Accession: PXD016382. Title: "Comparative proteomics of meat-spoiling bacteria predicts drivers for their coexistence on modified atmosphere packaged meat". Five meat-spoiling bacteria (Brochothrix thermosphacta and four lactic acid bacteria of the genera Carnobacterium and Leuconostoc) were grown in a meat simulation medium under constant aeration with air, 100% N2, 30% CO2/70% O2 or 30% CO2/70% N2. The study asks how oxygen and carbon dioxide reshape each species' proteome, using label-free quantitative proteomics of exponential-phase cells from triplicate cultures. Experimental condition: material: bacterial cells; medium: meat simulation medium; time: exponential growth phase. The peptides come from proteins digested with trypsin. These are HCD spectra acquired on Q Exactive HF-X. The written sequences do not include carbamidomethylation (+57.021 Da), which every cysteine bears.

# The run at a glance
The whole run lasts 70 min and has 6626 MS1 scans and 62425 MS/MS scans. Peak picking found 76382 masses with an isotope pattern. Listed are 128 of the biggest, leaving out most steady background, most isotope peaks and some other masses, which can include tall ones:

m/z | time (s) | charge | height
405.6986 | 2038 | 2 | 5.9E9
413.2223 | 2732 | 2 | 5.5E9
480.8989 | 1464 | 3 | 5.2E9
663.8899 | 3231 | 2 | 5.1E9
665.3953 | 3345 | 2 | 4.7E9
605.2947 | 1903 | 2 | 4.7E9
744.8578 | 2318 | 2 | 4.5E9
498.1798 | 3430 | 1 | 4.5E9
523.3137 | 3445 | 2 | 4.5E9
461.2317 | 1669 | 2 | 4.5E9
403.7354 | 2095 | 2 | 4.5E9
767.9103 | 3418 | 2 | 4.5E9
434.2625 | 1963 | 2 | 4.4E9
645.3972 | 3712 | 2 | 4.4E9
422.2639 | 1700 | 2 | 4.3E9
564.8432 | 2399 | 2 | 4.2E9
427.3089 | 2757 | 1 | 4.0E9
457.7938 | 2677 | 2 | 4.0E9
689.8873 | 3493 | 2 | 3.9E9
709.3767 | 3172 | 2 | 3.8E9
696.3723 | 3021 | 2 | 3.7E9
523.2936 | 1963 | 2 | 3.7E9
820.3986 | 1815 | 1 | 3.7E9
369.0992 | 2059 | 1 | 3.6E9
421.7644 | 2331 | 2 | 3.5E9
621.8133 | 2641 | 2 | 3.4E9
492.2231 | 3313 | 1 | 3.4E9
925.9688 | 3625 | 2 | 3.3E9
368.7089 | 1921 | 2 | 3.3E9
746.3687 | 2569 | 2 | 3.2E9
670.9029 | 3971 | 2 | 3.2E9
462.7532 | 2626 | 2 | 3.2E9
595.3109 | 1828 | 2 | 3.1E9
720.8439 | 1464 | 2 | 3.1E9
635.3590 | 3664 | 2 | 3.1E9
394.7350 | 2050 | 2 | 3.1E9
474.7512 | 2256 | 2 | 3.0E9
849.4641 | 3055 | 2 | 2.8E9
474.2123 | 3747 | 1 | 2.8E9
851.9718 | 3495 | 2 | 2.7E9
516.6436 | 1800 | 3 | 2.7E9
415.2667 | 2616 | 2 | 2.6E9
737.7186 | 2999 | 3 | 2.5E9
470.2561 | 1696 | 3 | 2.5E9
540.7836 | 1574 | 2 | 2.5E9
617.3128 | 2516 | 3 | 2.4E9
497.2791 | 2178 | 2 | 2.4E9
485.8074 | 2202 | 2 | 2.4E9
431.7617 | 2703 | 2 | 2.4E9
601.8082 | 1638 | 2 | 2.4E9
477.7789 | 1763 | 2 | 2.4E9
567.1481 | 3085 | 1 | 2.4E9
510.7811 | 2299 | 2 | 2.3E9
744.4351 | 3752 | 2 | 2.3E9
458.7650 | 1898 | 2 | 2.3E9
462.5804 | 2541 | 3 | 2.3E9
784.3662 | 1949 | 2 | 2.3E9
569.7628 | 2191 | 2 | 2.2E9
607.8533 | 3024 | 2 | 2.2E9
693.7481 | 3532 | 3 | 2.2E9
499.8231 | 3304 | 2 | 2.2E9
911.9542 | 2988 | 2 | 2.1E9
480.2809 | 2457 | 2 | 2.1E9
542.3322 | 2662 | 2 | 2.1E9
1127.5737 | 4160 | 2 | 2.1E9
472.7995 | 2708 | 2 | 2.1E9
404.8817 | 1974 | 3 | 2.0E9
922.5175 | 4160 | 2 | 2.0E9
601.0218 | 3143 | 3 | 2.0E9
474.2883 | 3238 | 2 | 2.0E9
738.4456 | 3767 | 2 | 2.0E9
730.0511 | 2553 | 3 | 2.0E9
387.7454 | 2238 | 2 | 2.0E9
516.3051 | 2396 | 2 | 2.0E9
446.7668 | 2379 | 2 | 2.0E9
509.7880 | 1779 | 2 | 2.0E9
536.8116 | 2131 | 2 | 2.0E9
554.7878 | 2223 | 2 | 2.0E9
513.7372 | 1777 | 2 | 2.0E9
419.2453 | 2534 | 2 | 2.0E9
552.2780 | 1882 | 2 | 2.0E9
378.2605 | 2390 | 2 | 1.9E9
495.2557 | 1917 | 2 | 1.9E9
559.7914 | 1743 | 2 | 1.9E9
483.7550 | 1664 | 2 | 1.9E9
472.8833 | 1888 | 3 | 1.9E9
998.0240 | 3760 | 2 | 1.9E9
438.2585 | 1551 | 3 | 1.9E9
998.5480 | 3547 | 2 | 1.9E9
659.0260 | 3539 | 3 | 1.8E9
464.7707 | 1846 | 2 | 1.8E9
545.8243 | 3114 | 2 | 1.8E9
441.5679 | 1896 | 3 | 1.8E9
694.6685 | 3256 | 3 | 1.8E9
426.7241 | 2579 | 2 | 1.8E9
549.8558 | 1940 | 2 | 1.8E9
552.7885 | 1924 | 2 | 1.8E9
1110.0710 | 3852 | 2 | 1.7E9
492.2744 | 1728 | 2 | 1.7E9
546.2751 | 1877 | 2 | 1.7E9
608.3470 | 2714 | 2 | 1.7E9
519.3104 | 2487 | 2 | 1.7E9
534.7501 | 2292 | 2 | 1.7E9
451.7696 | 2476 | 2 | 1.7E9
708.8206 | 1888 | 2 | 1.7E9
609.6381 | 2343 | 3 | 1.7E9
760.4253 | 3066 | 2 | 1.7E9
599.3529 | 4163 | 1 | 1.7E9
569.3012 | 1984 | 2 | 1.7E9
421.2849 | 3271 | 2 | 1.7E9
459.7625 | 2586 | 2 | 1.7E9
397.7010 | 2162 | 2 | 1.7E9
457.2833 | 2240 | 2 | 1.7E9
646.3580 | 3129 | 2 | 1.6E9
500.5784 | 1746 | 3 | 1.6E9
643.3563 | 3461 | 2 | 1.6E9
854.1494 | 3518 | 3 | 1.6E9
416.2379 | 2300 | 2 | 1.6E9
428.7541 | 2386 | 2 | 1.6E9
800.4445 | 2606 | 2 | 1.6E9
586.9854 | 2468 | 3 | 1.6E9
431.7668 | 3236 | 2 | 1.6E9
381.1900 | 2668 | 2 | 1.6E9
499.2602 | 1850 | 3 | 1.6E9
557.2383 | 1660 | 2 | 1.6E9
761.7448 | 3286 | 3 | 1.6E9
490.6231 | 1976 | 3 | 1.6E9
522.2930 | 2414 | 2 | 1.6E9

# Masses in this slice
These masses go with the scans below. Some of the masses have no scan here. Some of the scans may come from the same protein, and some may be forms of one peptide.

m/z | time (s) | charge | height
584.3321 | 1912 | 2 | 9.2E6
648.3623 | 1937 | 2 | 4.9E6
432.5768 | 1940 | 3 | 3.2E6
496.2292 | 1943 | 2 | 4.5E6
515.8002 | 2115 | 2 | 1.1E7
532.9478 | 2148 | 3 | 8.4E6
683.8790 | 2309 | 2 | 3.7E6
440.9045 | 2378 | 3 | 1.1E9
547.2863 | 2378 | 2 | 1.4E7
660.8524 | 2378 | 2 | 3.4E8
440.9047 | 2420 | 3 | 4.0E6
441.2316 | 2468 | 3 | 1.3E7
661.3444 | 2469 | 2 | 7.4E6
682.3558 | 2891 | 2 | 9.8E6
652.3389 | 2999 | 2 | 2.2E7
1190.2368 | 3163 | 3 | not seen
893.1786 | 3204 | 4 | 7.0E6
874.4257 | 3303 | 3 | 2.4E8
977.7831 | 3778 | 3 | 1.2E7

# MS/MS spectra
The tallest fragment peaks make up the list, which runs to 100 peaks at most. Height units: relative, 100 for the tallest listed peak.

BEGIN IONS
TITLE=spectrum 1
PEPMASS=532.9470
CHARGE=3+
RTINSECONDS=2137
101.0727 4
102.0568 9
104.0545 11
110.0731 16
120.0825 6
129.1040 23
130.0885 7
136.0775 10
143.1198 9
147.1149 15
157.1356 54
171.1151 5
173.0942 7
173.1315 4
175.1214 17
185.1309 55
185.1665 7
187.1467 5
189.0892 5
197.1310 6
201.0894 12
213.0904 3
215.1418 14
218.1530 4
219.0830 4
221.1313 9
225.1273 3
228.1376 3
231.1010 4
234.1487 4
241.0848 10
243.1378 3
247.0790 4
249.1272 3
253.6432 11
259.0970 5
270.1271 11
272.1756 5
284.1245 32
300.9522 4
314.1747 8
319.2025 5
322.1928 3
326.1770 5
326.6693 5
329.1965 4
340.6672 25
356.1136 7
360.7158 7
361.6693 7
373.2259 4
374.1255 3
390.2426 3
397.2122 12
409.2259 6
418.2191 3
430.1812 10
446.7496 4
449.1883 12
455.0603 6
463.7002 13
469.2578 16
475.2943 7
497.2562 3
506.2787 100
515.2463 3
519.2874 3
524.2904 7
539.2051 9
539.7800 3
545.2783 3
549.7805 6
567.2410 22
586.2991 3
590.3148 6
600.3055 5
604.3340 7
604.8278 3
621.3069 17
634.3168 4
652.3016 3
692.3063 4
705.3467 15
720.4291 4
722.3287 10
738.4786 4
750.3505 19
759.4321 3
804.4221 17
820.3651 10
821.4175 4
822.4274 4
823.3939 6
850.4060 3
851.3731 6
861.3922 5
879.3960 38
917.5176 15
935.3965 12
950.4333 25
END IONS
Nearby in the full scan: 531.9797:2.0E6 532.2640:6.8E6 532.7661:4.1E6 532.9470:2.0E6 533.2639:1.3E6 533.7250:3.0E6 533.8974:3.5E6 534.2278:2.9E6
Suggested sequence: M[+15.9949]T[-18.0106]AQHILVADEATAK
P(correct): 85%
From: Foldase protein PrsA (prsA, A0AAW9K2S6)
Ions assigned:
ion	m/z
imm(Q)	101.0727
imm(E)	102.0568
imm(M)	104.0545
imm(H)	110.0731
y1-H2O	129.1040
y1-NH3	130.0885
y1	147.1149
y2	218.1530
b5²⁺	284.1245
y3	319.2025
b6²⁺	340.6672
y4	390.2426
b7²⁺	397.2122
b4	430.1812
b8²⁺	446.7496
y5	519.2874
b10²⁺	539.7800
b5	567.2410
y6	634.3168
y7	705.3467
y8	804.4221

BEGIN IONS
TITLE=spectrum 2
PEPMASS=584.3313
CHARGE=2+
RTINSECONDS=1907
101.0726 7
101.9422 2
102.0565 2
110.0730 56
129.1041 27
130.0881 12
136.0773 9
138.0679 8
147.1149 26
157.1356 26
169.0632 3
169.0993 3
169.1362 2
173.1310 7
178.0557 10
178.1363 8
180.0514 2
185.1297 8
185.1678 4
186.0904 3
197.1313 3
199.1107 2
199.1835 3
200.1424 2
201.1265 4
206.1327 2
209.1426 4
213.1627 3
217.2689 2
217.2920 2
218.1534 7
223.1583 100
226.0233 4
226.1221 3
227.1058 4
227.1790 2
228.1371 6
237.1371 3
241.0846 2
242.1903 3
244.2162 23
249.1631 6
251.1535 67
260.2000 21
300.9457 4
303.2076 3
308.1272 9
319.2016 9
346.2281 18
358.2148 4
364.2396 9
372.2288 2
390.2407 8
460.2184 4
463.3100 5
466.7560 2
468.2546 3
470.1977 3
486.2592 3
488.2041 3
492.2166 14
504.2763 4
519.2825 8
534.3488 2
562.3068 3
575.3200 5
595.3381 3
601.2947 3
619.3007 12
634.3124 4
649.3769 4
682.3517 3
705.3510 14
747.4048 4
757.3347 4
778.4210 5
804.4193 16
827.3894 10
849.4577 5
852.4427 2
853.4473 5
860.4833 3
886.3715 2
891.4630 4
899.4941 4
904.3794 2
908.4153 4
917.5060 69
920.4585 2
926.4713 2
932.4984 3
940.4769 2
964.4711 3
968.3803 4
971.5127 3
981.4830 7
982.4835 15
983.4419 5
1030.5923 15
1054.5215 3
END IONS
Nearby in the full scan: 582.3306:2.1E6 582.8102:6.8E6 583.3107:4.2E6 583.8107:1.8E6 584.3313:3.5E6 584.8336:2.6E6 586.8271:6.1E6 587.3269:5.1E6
Compared with scan 1, this peptide measures about 429.17 Da lighter. Recurring here: that scan's y1, y2, y3, y4, y5, y6, y7 and y8.
Suggested sequence: HILVADEATAK
P(correct): 99%
From: Foldase protein PrsA (prsA, A0AAW9K2S6)
Ions assigned:
ion	m/z
imm(E)	102.0565
imm(H)	110.0730
y1-H2O	129.1041
y1-NH3	130.0881
y1	147.1149
int. LV-CO	185.1678
int. IL-CO	199.1835
y2-H2O	200.1424
y2-NH3	201.1265
int. LV	213.1627
y2	218.1534
a2	223.1583
int. IL	227.1790
b2	251.1535
y3	319.2016
b3-H2O	346.2281
b3	364.2396
y4-H2O	372.2288
y4	390.2407
b4	463.3100
b9-H2O²⁺	466.7560
y5	519.2825
b5	534.3488
precursor-H2O²⁺	575.3200
y6	634.3124
b6	649.3769
y7	705.3510
b7	778.4210
y8	804.4193
b8	849.4577
y9-H2O	899.4941
y9	917.5060
b9-H2O	932.4984
y10	1030.5923

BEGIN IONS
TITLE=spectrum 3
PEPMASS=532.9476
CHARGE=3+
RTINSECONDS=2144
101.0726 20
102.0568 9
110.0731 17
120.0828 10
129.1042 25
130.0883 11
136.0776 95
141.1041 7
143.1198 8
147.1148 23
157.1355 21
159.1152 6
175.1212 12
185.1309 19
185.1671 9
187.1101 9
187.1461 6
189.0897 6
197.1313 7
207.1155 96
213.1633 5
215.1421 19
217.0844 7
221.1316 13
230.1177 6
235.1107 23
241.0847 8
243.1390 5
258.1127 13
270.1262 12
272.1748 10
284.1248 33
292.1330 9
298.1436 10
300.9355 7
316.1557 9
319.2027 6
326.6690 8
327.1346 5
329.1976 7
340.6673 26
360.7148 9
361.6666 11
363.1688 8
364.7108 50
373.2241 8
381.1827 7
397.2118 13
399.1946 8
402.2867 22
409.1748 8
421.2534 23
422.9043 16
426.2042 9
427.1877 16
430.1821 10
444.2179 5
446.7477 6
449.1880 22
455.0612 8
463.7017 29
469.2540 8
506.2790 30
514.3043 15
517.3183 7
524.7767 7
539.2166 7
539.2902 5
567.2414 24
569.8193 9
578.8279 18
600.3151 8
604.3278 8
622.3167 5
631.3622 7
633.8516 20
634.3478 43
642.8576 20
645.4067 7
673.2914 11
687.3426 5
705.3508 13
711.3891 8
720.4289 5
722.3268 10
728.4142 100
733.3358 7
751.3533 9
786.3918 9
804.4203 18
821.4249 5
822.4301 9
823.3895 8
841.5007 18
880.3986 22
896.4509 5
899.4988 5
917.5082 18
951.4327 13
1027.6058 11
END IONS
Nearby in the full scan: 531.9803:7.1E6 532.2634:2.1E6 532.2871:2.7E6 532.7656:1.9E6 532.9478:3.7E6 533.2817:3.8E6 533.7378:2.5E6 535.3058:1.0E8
Same precursor as scan 1 and at about the same time. The peaks in common include that scan's b5²⁺, b6²⁺, b7²⁺, b8²⁺, y1, y3, y7 and y8.
Suggested sequence: M[+15.9949]T[-18.0106]AQHILVADEATAK
P(correct): 85%
From: Foldase protein PrsA (prsA, A0AAW9K2S6)
Ions assigned:
ion	m/z
imm(Q)	101.0726
imm(E)	102.0568
imm(H)	110.0731
y1-H2O	129.1042
y1-NH3	130.0883
y1	147.1148
y4-NH3²⁺	187.1101
b5²⁺	284.1248
y3	319.2027
b6²⁺	340.6673
b7²⁺	397.2118
b4	430.1821
b8²⁺	446.7477
b5	567.2414
y7-H2O	687.3426
y7	705.3508
y8	804.4203
y9-H2O	899.4988
y9	917.5082

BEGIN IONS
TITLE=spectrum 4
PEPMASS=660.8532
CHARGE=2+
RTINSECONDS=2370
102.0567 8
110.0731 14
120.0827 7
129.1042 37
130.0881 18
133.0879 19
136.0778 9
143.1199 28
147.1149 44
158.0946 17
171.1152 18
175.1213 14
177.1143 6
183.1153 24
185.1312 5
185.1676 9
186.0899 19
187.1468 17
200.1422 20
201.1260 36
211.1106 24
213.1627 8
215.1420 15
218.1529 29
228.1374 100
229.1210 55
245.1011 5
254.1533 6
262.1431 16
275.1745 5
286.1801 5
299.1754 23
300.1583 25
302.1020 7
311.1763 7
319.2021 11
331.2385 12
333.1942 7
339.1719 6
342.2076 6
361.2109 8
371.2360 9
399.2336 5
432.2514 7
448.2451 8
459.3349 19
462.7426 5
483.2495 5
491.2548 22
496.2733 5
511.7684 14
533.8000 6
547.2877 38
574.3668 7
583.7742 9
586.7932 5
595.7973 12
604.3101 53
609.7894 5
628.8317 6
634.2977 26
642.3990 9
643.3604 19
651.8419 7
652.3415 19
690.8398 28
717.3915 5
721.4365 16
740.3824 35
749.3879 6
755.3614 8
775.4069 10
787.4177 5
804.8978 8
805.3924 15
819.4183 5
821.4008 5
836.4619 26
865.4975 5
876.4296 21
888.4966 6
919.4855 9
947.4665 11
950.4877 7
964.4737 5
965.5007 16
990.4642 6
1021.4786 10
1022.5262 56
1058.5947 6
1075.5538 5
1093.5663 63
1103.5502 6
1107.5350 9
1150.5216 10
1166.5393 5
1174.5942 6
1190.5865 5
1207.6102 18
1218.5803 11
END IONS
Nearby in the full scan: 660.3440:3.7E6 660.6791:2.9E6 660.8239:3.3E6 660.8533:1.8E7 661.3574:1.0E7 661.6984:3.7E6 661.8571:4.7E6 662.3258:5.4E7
Suggested sequence: INAGEDFDKLAK
P(correct): 99%
From: Foldase protein PrsA (prsA, A0AAW9K2S6)
Ions assigned:
ion	m/z
imm(E)	102.0567
imm(F)	120.0827
y1-H2O	129.1042
y1-NH3	130.0881
y1	147.1149
int. NA-CO	158.0946
int. LA	185.1312
int. NA	186.0899
a2	200.1422
y2-NH3	201.1260
b2-NH3	211.1106
y2	218.1529
b2	228.1374
b3	299.1754
int. GED	302.1020
y3	331.2385
b4-NH3	339.1719
y4	459.3349
y9²⁺	511.7684
y10²⁺	547.2877
y5	574.3668
y11-NH3²⁺	595.7973
y11²⁺	604.3101
precursor-H2O²⁺	651.8419
precursor-NH3²⁺	652.3415
y6	721.4365
y7	836.4619
y8	965.5007
b9	990.4642
y9	1022.5262
y10-H2O	1075.5538
y10	1093.5663
b10	1103.5502
b11	1174.5942
y11-NH3	1190.5865
y11	1207.6102
Likely interfering peptide: SPFRPTTHGLILNNEGTK, 3+, precursor 661.36. Ions: y7 775.4069, b7 787.4177, y8 888.4966, y10 1058.5947

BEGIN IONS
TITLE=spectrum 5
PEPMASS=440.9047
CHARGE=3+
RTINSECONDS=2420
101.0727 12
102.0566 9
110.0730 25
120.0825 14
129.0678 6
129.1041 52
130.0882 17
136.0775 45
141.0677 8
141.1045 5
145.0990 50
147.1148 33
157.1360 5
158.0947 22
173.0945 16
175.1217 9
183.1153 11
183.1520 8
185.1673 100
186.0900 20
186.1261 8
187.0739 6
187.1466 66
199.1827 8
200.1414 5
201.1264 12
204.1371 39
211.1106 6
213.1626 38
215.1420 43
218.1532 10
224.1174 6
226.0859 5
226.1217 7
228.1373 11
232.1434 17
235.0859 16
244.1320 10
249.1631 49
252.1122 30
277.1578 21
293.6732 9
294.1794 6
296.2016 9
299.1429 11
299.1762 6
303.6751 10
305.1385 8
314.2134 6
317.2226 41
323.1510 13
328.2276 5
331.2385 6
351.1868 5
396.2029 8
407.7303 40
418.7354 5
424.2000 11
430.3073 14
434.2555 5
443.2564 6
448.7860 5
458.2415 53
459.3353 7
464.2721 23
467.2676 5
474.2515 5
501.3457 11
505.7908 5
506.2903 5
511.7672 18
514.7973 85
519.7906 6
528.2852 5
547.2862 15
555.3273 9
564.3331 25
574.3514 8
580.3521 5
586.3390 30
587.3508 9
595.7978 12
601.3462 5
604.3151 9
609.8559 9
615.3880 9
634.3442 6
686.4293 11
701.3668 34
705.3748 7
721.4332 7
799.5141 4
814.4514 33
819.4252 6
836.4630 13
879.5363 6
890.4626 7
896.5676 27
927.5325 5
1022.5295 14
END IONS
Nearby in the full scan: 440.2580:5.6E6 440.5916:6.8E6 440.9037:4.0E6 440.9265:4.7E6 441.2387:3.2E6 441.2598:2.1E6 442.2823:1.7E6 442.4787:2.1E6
Same neutral mass as scan 4, in a different charge state. The peaks in common include that scan's y3, y4, y6, y7, y9, y9²⁺, y10²⁺ and y11²⁺.
Suggested sequence: INAGEDFDKLAK
P(correct): 90%
From: Foldase protein PrsA (prsA, A0AAW9K2S6)
Ions assigned:
ion	m/z
imm(E)	102.0566
imm(F)	120.0825
y1-H2O	129.1041
y1-NH3	130.0882
y1	147.1148
a2	200.1414
y2-NH3	201.1264
b2-NH3	211.1106
y2	218.1532
b2	228.1373
b3	299.1762
y3-NH3	314.2134
y3	331.2385
y7²⁺	418.7354
y4	459.3353
y8-H2O²⁺	474.2515
y9²⁺	511.7672
y10²⁺	547.2862
y11-NH3²⁺	595.7978
y11²⁺	604.3151
y6	721.4332
y7	836.4630
y9	1022.5295
Likely interfering peptide: TANHPLANAILGK, 3+, precursor 440.59. Ions: b2 173.0945, y2 204.1371, y3 317.2226, b4 424.2000, y4 430.3073, y5 501.3457, y6 615.3880, b6 634.3442, y7 686.4293, b7 705.3748, y8 799.5141, b8 819.4252, b9 890.4626, y9 896.5676

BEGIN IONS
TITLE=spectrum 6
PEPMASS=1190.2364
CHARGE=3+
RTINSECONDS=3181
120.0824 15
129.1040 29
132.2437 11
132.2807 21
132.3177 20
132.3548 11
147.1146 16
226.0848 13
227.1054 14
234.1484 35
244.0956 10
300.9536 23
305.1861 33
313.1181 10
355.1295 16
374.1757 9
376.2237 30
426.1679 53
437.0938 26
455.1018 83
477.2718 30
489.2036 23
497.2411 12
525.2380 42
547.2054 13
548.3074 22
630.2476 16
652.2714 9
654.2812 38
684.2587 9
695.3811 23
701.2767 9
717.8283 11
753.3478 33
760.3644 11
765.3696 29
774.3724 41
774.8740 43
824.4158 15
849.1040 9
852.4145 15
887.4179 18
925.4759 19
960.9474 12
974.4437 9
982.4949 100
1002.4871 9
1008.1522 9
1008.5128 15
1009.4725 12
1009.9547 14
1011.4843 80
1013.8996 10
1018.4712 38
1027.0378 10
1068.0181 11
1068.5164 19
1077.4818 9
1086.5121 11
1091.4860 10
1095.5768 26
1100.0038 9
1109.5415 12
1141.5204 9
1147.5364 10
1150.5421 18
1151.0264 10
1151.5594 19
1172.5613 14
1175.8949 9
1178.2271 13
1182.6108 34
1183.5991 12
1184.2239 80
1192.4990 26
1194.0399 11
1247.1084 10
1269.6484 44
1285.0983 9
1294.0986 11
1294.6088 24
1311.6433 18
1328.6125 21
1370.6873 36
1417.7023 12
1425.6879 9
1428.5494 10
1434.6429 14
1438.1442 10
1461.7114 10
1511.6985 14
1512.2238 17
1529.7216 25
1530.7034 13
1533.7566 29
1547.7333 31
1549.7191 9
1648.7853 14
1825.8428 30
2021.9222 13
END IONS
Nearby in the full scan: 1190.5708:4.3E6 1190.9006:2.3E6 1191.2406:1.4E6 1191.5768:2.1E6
Suggested sequence: ENSTDTATKEDGGKLPEFDYTSSLGTEFATAASK
P(correct): 99%
From: Foldase protein PrsA (prsA, A0AAW9K2S6)
Ions assigned:
ion	m/z
imm(F)	120.0824
y1-H2O	129.1040
y1	147.1146
b2-H2O	226.0848
int. PE	227.1054
y2	234.1484
b2	244.0956
y3	305.1861
b3-H2O	313.1181
int. PEF	374.1757
y4	376.2237
int. FDY	426.1679
y5	477.2718
int. PEFD	489.2036
b5	547.2054
y6	548.3074
b6-H2O	630.2476
int. PEFDY	652.2714
y7	695.3811
b7-H2O	701.2767
b14²⁺	717.8283
b15-H2O²⁺	765.3696
b15²⁺	774.3724
b15²⁺ M+1	774.8740
y8	824.4158
b17²⁺	887.4179
y9	925.4759
b18²⁺	960.9474
y10	982.4949
y19-H2O²⁺	1002.4871
b19-H2O²⁺	1009.4725
b19-NH3²⁺	1009.9547
y19²⁺	1011.4843
b19²⁺	1018.4712
y20²⁺	1068.0181
y20²⁺ M+1	1068.5164
b10	1077.4818
b20-NH3²⁺	1091.4860
y11	1095.5768
b20²⁺	1100.0038
b21-H2O²⁺	1141.5204
b21²⁺	1150.5421
y22-H2O²⁺	1151.5594
y12	1182.6108
precursor-H2O³⁺	1184.2239
b11	1192.4990
b22²⁺	1194.0399
y13	1269.6484
b24-H2O²⁺	1285.0983
b24²⁺	1294.0986
b24²⁺ M+1	1294.6088
y14	1370.6873
y27²⁺	1425.6879
b14	1434.6429
b15-H2O	1529.7216
b15-NH3	1530.7034
y15	1533.7566
b15	1547.7333
y16	1648.7853

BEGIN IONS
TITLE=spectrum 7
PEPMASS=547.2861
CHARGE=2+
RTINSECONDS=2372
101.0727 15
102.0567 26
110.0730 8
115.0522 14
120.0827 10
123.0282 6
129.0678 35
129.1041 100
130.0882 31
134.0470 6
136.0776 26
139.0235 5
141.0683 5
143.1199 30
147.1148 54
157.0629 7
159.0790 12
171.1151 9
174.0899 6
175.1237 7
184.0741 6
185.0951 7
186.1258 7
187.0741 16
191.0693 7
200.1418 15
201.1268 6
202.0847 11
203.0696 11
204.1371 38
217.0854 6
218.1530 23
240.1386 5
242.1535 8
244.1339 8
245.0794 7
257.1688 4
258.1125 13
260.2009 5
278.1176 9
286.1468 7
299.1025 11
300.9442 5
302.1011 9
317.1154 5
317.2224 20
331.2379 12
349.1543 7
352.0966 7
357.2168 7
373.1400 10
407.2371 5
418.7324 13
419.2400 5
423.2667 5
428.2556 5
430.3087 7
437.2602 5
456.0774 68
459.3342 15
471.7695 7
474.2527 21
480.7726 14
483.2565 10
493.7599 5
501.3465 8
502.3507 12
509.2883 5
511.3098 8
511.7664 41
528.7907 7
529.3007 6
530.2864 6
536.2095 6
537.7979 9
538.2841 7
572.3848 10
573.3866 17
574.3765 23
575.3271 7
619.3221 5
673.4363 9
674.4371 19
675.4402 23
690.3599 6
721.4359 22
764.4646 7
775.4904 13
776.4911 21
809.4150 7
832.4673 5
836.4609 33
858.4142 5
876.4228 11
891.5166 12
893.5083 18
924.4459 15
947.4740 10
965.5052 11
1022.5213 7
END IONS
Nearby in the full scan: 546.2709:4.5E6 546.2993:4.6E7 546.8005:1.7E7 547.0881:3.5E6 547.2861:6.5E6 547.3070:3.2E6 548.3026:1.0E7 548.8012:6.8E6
Against scan 4, this peptide measures about 227.13 Da lighter. The two peak together, so the shorter may have broken off the longer in the ion source. Recurring here: that scan's y2, y3, y4, y6, y7, y8, y9 and y9²⁺. Moved by the same mass: scan 4's b10 to 876.4228 (b8 here).
Suggested sequence: AGEDFDKLAK
P(correct): 99%
From: Foldase protein PrsA (prsA, A0AAW9K2S6)
Ions assigned:
ion	m/z
a2	101.0727
imm(E)	102.0567
imm(F)	120.0827
b2	129.0678
y1-H2O	129.1041
y1-NH3	130.0882
y1	147.1148
y2-H2O	200.1418
y2-NH3	201.1268
y2	218.1530
b3	258.1125
int. GED	302.1011
y3	331.2379
int. DKL	357.2168
b4	373.1400
y7²⁺	418.7324
int. DKLA	428.2556
y4	459.3342
y8-H2O²⁺	474.2527
y8²⁺	483.2565
y9²⁺	511.7664
precursor-H2O²⁺	538.2841
y6	721.4359
y7	836.4609
b8-H2O	858.4142
b8	876.4228
y8	965.5052
y9	1022.5213

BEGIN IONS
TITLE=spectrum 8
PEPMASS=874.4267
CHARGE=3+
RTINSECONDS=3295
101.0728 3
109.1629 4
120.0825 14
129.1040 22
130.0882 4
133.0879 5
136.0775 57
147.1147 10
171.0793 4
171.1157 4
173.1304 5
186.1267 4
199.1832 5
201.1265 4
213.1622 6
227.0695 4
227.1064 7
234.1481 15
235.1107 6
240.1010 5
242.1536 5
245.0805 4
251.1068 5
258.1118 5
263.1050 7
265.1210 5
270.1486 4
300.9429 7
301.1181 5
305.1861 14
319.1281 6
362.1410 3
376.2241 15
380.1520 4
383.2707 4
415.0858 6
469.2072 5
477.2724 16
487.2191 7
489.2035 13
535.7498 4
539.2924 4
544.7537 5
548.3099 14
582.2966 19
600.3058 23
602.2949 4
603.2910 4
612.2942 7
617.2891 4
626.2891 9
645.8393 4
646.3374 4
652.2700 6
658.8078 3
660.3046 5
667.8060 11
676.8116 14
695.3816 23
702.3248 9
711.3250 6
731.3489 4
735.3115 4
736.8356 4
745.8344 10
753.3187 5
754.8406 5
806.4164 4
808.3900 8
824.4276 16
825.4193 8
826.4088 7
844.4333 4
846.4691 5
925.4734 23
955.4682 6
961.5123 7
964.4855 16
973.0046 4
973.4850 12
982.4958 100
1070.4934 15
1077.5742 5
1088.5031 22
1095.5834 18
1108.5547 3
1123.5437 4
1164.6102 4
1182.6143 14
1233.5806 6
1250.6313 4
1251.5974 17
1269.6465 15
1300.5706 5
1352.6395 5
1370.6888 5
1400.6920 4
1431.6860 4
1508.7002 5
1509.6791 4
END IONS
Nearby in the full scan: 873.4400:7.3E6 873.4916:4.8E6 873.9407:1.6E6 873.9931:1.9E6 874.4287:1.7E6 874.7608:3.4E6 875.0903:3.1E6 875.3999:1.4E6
Against scan 6, this peptide measures about 947.43 Da lighter. Recurring here: that scan's y7, y8, y9, y10, y11, y12, y13 and y14. Shifted by that mass, divided by the ion's charge: that scan's b14 to 487.2191 (b5 here), b15 to 600.3058 (b6 here), b19²⁺ to 544.7537 (b10²⁺ here), b20²⁺ to 626.2891 (b11²⁺ here), b21²⁺ to 676.8116 (b12²⁺ here).
Suggested sequence: EDGGKLPEFDYTSSLGTEFATAASK
P(correct): 99%
From: Foldase protein PrsA (prsA, A0AAW9K2S6)
Ions assigned:
ion	m/z
imm(F)	120.0825
y1-H2O	129.1040
y1-NH3	130.0882
imm(Y)	136.0775
y1	147.1147
int. LG	171.1157
int. SL-CO	173.1304
int. GK	186.1267
int. SL	201.1265
b2-H2O	227.0695
int. PE	227.1064
y2	234.1481
b5-H2O²⁺	235.1107
b2	245.0805
int. FD	263.1050
int. YT	265.1210
y3	305.1861
int. DYT-H2O	362.1410
y4	376.2241
int. DYT	380.1520
b5-H2O	469.2072
y5	477.2724
b5	487.2191
int. PEFD	489.2035
b10-H2O²⁺	535.7498
y11-H2O²⁺	539.2924
b10²⁺	544.7537
y6	548.3099
b6-H2O	582.2966
b6	600.3058
b11²⁺	626.2891
int. PEFDY	652.2700
b12-H2O²⁺	667.8060
b12²⁺	676.8116
y7	695.3816
b13-H2O²⁺	711.3250
int. PEFDYT	753.3187
b14-H2O²⁺	754.8406
y8-H2O	806.4164
b8-H2O	808.3900
y8	824.4276
b8	826.4088
y9	925.4734
b9-H2O	955.4682
y10-H2O	964.4855
y10	982.4958
b10-H2O	1070.4934
y11-H2O	1077.5742
b10	1088.5031
y11	1095.5834
y12-H2O	1164.6102
y12	1182.6143
y13	1269.6465
y14	1370.6888

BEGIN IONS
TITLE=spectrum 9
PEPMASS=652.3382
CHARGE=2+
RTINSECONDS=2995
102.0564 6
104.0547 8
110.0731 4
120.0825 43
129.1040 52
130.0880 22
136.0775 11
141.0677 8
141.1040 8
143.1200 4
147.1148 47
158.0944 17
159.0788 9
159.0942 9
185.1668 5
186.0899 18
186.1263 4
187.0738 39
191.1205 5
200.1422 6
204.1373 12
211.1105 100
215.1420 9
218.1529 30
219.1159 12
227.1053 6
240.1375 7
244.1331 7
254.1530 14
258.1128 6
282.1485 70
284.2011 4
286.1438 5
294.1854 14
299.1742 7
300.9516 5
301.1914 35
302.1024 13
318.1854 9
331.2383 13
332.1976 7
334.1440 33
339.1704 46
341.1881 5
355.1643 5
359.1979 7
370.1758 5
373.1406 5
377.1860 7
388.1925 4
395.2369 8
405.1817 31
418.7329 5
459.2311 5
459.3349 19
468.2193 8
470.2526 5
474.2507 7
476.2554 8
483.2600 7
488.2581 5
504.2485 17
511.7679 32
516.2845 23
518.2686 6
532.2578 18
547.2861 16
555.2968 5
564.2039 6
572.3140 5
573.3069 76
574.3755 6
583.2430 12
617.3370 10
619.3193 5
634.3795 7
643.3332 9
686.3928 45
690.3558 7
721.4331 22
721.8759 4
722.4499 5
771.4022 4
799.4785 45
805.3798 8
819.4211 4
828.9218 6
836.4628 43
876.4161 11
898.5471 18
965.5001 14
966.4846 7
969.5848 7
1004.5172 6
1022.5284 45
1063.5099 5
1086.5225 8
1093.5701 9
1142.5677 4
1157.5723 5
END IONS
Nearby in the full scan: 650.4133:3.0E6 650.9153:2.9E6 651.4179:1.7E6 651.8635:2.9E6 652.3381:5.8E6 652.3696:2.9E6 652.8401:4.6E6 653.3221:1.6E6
Relative to scan 4, the neutral mass is about 17.03 Da lighter. Shared peaks include scan 4's y4, y6, y7, y8, y9, y9²⁺, y10 and y10²⁺. Moved by the same mass: scan 4's b2 to 211.1105, b3 to 282.1485, b10 to 1086.5225, b11 to 1157.5723.
Suggested sequence: IN[-17.0265]AGEDFDKLAK
P(correct): 75%
From: Foldase protein PrsA (prsA, A0AAW9K2S6), if the peptide is right
Ions assigned:
ion	m/z
imm(E)	102.0564
imm(F)	120.0825
y1-H2O	129.1040
y1-NH3	130.0880
y1	147.1148
int. GE-CO	159.0788
int. GE	187.0738
y2-H2O	200.1422
b2	211.1105
y2	218.1529
int. DK	244.1331
a3	254.1530
int. AGE	258.1128
b3	282.1485
int. GED	302.1024
y3	331.2383
b4	339.1704
int. AGED	373.1406
y7²⁺	418.7329
y4	459.3349
b5	468.2193
y8-H2O²⁺	474.2507
y8²⁺	483.2600
y9²⁺	511.7679
y10²⁺	547.2861
b6	583.2430
precursor-H2O²⁺	643.3332
y6	721.4331
y7	836.4628
y8	965.5001
y9-H2O	1004.5172
y9	1022.5284
b10	1086.5225
y10	1093.5701
b11	1157.5723

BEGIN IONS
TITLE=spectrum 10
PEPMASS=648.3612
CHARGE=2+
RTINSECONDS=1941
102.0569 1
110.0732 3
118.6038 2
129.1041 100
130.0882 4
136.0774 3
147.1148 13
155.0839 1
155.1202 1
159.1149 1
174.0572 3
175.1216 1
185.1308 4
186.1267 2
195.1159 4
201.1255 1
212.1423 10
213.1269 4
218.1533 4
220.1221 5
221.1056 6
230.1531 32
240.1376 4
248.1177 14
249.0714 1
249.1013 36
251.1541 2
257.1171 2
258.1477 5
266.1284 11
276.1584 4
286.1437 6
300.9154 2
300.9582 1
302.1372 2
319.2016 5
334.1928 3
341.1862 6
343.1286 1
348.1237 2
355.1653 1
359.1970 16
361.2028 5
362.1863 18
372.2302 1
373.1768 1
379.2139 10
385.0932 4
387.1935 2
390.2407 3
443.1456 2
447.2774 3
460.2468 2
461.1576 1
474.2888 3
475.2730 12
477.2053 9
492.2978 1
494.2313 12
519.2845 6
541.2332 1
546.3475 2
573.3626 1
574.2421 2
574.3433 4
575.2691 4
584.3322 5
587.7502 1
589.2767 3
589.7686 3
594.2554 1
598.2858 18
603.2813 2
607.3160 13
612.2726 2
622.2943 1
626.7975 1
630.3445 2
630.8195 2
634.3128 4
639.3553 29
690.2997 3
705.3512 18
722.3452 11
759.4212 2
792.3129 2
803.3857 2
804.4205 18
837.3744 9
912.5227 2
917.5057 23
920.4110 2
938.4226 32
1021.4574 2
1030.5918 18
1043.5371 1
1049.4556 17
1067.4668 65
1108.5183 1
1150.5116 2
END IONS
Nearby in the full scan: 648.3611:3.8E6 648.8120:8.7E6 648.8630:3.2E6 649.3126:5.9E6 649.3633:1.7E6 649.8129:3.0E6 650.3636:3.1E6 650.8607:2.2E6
Compared with scan 2, this peptide measures about 128.06 Da heavier. Shared peaks include scan 2's y3, y4, y5, y6, y7, y8, y9 and y10. Shifted by that mass: scan 2's b2 to 379.2139 (b3 here), b3 to 492.2978 (b4 here).
Suggested sequence: QHILVADEATAK
P(correct): 99%
From: Foldase protein PrsA (prsA, A0AAW9K2S6)
Ions assigned:
ion	m/z
imm(E)	102.0569
imm(H)	110.0732
y1-H2O	129.1041
y1-NH3	130.0882
y1	147.1148
y2-NH3	201.1255
y2	218.1533
b2-H2O	248.1177
b2-NH3	249.1013
b2	266.1284
int. VAD	286.1437
int. EAT	302.1372
y3	319.2016
b3-H2O	361.2028
b3-NH3	362.1863
y4-H2O	372.2302
int. EATA	373.1768
b3	379.2139
y4	390.2407
b4-H2O	474.2888
b4-NH3	475.2730
b4	492.2978
y5	519.2845
b5-H2O	573.3626
b5-NH3	574.3433
y11²⁺	584.3322
y6	634.3128
precursor-H2O²⁺	639.3553
y7	705.3512
b7-H2O	759.4212
y8	804.4205
y9	917.5057
y10	1030.5918

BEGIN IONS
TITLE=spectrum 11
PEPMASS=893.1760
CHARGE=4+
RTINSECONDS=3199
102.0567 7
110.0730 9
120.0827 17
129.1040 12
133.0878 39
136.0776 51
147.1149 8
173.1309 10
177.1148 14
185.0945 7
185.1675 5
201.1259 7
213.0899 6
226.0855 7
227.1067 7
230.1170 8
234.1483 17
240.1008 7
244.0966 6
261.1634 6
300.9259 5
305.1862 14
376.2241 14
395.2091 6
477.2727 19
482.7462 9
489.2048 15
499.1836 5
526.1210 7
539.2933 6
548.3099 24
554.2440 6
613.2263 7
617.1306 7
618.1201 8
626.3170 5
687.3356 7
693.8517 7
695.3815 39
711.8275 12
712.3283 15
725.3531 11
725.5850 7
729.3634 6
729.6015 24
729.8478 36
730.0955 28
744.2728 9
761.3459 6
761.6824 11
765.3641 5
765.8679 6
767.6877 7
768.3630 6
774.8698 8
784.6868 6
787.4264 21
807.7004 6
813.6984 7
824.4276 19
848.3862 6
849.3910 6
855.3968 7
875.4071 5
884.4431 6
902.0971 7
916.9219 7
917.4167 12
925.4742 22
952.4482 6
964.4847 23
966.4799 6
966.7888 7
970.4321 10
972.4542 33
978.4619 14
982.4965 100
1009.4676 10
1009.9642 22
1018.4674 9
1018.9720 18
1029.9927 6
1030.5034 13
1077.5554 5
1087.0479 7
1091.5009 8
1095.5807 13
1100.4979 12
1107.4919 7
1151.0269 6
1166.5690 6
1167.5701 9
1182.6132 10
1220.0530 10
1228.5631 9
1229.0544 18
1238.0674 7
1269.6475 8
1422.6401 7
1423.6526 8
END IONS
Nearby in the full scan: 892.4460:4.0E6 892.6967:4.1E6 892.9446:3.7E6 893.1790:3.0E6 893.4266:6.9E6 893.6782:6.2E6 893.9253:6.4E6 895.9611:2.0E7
Suggested sequence: no confident match

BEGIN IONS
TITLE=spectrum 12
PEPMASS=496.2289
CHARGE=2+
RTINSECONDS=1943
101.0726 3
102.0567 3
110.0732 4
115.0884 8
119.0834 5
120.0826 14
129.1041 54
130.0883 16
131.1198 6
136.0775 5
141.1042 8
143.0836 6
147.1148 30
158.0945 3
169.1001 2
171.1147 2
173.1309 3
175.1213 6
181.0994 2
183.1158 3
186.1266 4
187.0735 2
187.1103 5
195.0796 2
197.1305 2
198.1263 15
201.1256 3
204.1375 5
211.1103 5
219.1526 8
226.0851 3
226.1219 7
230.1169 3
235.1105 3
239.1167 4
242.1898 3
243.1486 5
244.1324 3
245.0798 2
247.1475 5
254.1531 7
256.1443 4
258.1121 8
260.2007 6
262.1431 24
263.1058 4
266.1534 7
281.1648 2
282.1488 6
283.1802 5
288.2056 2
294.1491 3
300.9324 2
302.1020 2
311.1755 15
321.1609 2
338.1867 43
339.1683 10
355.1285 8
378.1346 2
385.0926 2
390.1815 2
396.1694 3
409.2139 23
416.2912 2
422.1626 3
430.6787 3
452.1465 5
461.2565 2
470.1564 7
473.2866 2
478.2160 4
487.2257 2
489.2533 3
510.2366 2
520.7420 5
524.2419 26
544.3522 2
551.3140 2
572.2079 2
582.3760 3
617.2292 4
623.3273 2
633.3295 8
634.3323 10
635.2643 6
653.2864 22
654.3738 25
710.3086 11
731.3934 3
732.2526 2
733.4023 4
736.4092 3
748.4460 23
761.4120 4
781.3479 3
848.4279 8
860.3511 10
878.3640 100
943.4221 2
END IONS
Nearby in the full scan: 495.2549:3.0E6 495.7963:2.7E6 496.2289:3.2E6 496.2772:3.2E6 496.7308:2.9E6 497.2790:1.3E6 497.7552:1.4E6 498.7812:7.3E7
Suggested sequence: IN[-17.0265]AGEDFDK
P(correct): 75%
From: Foldase protein PrsA (prsA, A0AAW9K2S6), if the peptide is right
Ions assigned:
ion	m/z
imm(E)	102.0567
imm(F)	120.0826
y1-H2O	129.1041
y1-NH3	130.0883
y1	147.1148
a2	183.1158
int. GE	187.0735
b2	211.1103
int. N[-17.0265]AG	226.0851
int. DF-CO	235.1105
y2-H2O	244.1324
int. ED	245.0798
a3	254.1531
int. AGE	258.1121
y2	262.1431
int. DF	263.1058
b3	282.1488
int. GED	302.1020
a4	311.1755
b4-H2O	321.1609
b4	339.1683
int. N[-17.0265]AGE	355.1285
int. DFD	378.1346
y3	409.2139
y8-H2O²⁺	430.6787
precursor-H2O²⁺	487.2257
y4	524.2419
y5	653.2864
y6	710.3086
y7	781.3479
y8-H2O	860.3511
y8	878.3640

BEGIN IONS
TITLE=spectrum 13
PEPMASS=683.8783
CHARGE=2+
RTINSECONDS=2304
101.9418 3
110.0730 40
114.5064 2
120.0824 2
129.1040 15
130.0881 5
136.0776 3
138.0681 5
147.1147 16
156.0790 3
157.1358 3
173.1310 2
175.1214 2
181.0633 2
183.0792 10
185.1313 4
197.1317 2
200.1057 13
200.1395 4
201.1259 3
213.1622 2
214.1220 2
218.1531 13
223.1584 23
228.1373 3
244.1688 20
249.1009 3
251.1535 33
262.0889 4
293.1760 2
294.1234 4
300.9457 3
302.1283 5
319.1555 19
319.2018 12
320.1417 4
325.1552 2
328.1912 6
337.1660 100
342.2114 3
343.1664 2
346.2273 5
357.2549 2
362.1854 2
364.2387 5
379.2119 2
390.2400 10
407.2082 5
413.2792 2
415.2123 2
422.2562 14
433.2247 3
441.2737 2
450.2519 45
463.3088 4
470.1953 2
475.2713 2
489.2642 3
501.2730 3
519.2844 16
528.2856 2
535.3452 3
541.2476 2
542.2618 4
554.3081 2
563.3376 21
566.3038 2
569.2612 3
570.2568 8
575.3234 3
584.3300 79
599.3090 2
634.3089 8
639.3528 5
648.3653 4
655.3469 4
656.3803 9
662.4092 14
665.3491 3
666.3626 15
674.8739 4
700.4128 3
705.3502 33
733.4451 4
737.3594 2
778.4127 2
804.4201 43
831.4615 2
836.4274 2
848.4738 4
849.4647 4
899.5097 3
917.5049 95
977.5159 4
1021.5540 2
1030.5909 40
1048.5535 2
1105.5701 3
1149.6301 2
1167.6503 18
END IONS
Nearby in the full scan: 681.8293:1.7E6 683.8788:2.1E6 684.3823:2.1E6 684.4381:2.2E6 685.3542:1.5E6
Relative to scan 10, the neutral mass is about 71.03 Da heavier. Recurring here: that scan's y4, y5, y6, y7, y8, y9, y10 and y11²⁺. Shifted by that mass: that scan's b2 to 337.1660 (b3 here), b3 to 450.2519 (b4 here), b4 to 563.3376 (b5 here).
Suggested sequence: AQHILVADEATAK
P(correct): 99%
From: Foldase protein PrsA (prsA, A0AAW9K2S6)
Ions assigned:
ion	m/z
imm(H)	110.0730
y1-H2O	129.1040
y1-NH3	130.0881
y1	147.1147
b2-NH3	183.0792
b2	200.1057
y2-NH3	201.1259
int. LV	213.1622
y2	218.1531
int. HI-CO	223.1584
int. HI	251.1535
b3-H2O	319.1555
y3	319.2018
b3-NH3	320.1417
b3	337.1660
int. HIL	364.2387
int. QHI	379.2119
y4	390.2400
a4	422.2562
b4-NH3	433.2247
b4	450.2519
int. HILV	463.3088
b9²⁺	489.2642
y5-H2O	501.2730
y5	519.2844
a5	535.3452
b5	563.3376
b11-H2O²⁺	566.3038
y11-H2O²⁺	575.3234
y11²⁺	584.3300
y6	634.3089
y12-H2O²⁺	639.3528
y12²⁺	648.3653
b6	662.4092
precursor-H2O²⁺	674.8739
y7	705.3502
b7	733.4451
y8	804.4201
b8	848.4738
y9	917.5049
b9	977.5159
y10	1030.5909
b10	1048.5535
y11	1167.6503

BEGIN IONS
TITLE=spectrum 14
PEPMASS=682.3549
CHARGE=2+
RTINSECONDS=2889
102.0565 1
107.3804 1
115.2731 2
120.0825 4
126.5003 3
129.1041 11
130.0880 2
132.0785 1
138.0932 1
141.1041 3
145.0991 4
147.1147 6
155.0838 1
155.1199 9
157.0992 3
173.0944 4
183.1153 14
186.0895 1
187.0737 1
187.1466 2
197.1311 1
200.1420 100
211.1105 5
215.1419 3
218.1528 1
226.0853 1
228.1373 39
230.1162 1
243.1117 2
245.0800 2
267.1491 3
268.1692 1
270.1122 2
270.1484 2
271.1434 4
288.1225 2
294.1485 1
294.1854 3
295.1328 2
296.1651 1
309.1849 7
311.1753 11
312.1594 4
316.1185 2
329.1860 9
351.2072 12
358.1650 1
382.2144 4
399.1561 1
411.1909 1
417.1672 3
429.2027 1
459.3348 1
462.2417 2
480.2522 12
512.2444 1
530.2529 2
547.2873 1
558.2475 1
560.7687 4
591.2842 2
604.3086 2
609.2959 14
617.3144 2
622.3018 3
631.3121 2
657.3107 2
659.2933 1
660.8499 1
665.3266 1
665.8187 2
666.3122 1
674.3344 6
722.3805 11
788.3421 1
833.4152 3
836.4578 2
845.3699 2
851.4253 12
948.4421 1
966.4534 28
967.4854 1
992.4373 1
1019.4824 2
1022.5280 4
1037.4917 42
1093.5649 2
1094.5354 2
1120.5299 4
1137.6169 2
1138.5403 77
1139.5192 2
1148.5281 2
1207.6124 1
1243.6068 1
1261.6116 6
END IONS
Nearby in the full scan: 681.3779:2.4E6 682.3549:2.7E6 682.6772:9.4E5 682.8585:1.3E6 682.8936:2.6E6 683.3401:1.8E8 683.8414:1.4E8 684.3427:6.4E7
Suggested sequence: [+43.0058]-INAGEDFDKLAK
P(correct): 40%
From: Foldase protein PrsA (prsA, A0AAW9K2S6), if the peptide is right
Ions assigned:
ion	m/z
imm(E)	102.0565
imm(F)	120.0825
a1	129.1041
y1-NH3	130.0880
y1	147.1147
b1	157.0992
y2-H2O	200.1420
y2	218.1528
b2	271.1434
y4	459.3348
y10²⁺	547.2873
y11²⁺	604.3086
b11²⁺	609.2959
y7	836.4578
y9	1022.5280
y10	1093.5649
y11	1207.6124

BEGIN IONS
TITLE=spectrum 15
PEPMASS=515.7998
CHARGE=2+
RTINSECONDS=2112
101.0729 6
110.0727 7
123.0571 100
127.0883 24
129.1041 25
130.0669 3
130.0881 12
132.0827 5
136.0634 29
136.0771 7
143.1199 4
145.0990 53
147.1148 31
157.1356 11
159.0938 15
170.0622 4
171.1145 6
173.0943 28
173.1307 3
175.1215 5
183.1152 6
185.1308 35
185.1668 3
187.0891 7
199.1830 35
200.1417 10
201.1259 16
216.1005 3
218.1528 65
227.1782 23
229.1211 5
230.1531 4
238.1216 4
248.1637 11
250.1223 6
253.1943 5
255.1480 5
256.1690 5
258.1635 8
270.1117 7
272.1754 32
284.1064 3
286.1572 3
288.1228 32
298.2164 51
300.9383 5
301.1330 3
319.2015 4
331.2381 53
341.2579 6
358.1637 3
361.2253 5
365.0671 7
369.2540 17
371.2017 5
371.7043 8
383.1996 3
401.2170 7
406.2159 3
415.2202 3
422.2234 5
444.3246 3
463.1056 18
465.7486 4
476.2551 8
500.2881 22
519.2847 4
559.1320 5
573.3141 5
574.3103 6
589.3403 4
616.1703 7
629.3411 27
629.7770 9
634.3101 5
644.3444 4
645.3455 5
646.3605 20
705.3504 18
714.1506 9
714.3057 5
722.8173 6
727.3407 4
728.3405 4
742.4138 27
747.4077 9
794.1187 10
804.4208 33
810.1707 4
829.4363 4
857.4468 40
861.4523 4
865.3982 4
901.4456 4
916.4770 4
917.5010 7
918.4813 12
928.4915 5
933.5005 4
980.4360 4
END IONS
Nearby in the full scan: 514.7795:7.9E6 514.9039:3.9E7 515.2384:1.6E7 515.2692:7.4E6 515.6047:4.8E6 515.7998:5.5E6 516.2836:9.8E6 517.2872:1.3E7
Against scan 2, this peptide measures about 137.06 Da lighter. Recurring here: scan 2's y1, y2, y3, y5, y6, y7, y8 and y9. Moved by the same mass: scan 2's b3 to 227.1782 (b2 here).
Suggested sequence: ILVADEATAK
P(correct): 99%
From: Foldase protein PrsA (prsA, A0AAW9K2S6)
Ions assigned:
ion	m/z
y1-H2O	129.1041
y1-NH3	130.0881
y1	147.1148
a2	199.1830
y2-H2O	200.1417
y2-NH3	201.1259
y2	218.1528
b2	227.1782
y3	319.2015
y5	519.2847
y6	634.3101
y7	705.3504
y8	804.4208
y9	917.5010

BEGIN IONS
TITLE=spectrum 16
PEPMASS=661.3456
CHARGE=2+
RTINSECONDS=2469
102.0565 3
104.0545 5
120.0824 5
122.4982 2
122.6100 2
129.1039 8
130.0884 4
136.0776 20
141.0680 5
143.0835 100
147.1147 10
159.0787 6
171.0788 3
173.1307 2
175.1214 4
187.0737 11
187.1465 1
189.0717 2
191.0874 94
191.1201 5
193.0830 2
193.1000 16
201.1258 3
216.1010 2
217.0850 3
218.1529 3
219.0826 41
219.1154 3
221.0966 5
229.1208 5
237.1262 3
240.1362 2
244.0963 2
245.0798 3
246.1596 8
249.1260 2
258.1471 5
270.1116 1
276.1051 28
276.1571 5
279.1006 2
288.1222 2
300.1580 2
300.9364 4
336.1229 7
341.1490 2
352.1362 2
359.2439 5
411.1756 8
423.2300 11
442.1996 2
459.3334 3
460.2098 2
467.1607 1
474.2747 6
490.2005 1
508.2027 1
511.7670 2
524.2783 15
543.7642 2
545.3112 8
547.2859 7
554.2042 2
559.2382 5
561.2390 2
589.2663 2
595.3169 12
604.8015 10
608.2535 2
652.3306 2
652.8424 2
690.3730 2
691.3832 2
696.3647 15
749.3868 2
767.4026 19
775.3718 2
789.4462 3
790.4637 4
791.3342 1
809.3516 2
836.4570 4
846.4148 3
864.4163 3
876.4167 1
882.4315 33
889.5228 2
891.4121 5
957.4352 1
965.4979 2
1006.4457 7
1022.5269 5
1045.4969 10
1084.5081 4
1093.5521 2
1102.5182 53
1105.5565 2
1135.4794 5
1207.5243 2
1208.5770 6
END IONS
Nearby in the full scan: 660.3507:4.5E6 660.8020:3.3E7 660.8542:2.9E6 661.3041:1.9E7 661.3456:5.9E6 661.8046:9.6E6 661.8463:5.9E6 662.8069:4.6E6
Against scan 5, this peptide measures about 0.98 Da heavier. Recurring here: that scan's y1, y2, y4, y7, y9, y9²⁺ and y10²⁺. Shifted by that mass, divided by the ion's charge: scan 5's b2 to 229.1208, b3 to 300.1580, y11²⁺ to 604.8015.
Suggested sequence: IN[+0.9840]AGEDFDKLAK
P(correct): 90%
From: Foldase protein PrsA (prsA, A0AAW9K2S6)
Ions assigned:
ion	m/z
imm(E)	102.0565
imm(F)	120.0824
y1-H2O	129.1039
y1-NH3	130.0884
y1	147.1147
a2	201.1258
y2	218.1529
b2	229.1208
b3	300.1580
y4	459.3334
y9²⁺	511.7670
b10-H2O²⁺	543.7642
y10²⁺	547.2859
y11²⁺	604.8015
precursor-H2O²⁺	652.3306
y7	836.4570
y8	965.4979
y9	1022.5269
y10	1093.5521
y11	1208.5770

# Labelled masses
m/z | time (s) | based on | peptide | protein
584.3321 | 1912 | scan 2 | HILVADEATAK | prsA
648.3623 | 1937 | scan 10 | QHILVADEATAK | prsA
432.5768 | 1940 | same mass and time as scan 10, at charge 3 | QHILVADEATAK | prsA
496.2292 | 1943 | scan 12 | IN[-17.0265]AGEDFDK (uncertain) | prsA, if the peptide is right
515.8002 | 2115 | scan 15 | ILVADEATAK | prsA
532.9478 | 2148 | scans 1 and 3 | M[+15.9949]T[-18.0106]AQHILVADEATAK | prsA
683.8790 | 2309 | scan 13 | AQHILVADEATAK | prsA
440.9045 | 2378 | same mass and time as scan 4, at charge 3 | INAGEDFDKLAK | prsA
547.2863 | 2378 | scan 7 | AGEDFDKLAK | prsA
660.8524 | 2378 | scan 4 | INAGEDFDKLAK | prsA
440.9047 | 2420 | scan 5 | INAGEDFDKLAK | prsA
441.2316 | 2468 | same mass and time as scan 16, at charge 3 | IN[+0.9840]AGEDFDKLAK | prsA
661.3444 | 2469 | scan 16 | IN[+0.9840]AGEDFDKLAK | prsA
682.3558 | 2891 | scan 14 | [+43.0058]-INAGEDFDKLAK (only a guess) | prsA, if the peptide is right
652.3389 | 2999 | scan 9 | IN[-17.0265]AGEDFDKLAK (uncertain) | prsA, if the peptide is right
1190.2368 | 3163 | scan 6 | ENSTDTATKEDGGKLPEFDYTSSLGTEFATAASK | prsA
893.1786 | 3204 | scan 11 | no label | -
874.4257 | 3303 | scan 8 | EDGGKLPEFDYTSSLGTEFATAASK | prsA
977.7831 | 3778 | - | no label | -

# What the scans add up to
- Scans 1, 2, 3, 4, 5, 6, 7, 8, 10, 13, 15 and 16: 9 peptides of Foldase protein PrsA (prsA, A0AAW9K2S6). These scans cover residues 140-154 and 160-205 of its 299 residues. Scans 9, 12 and 14 may belong here too.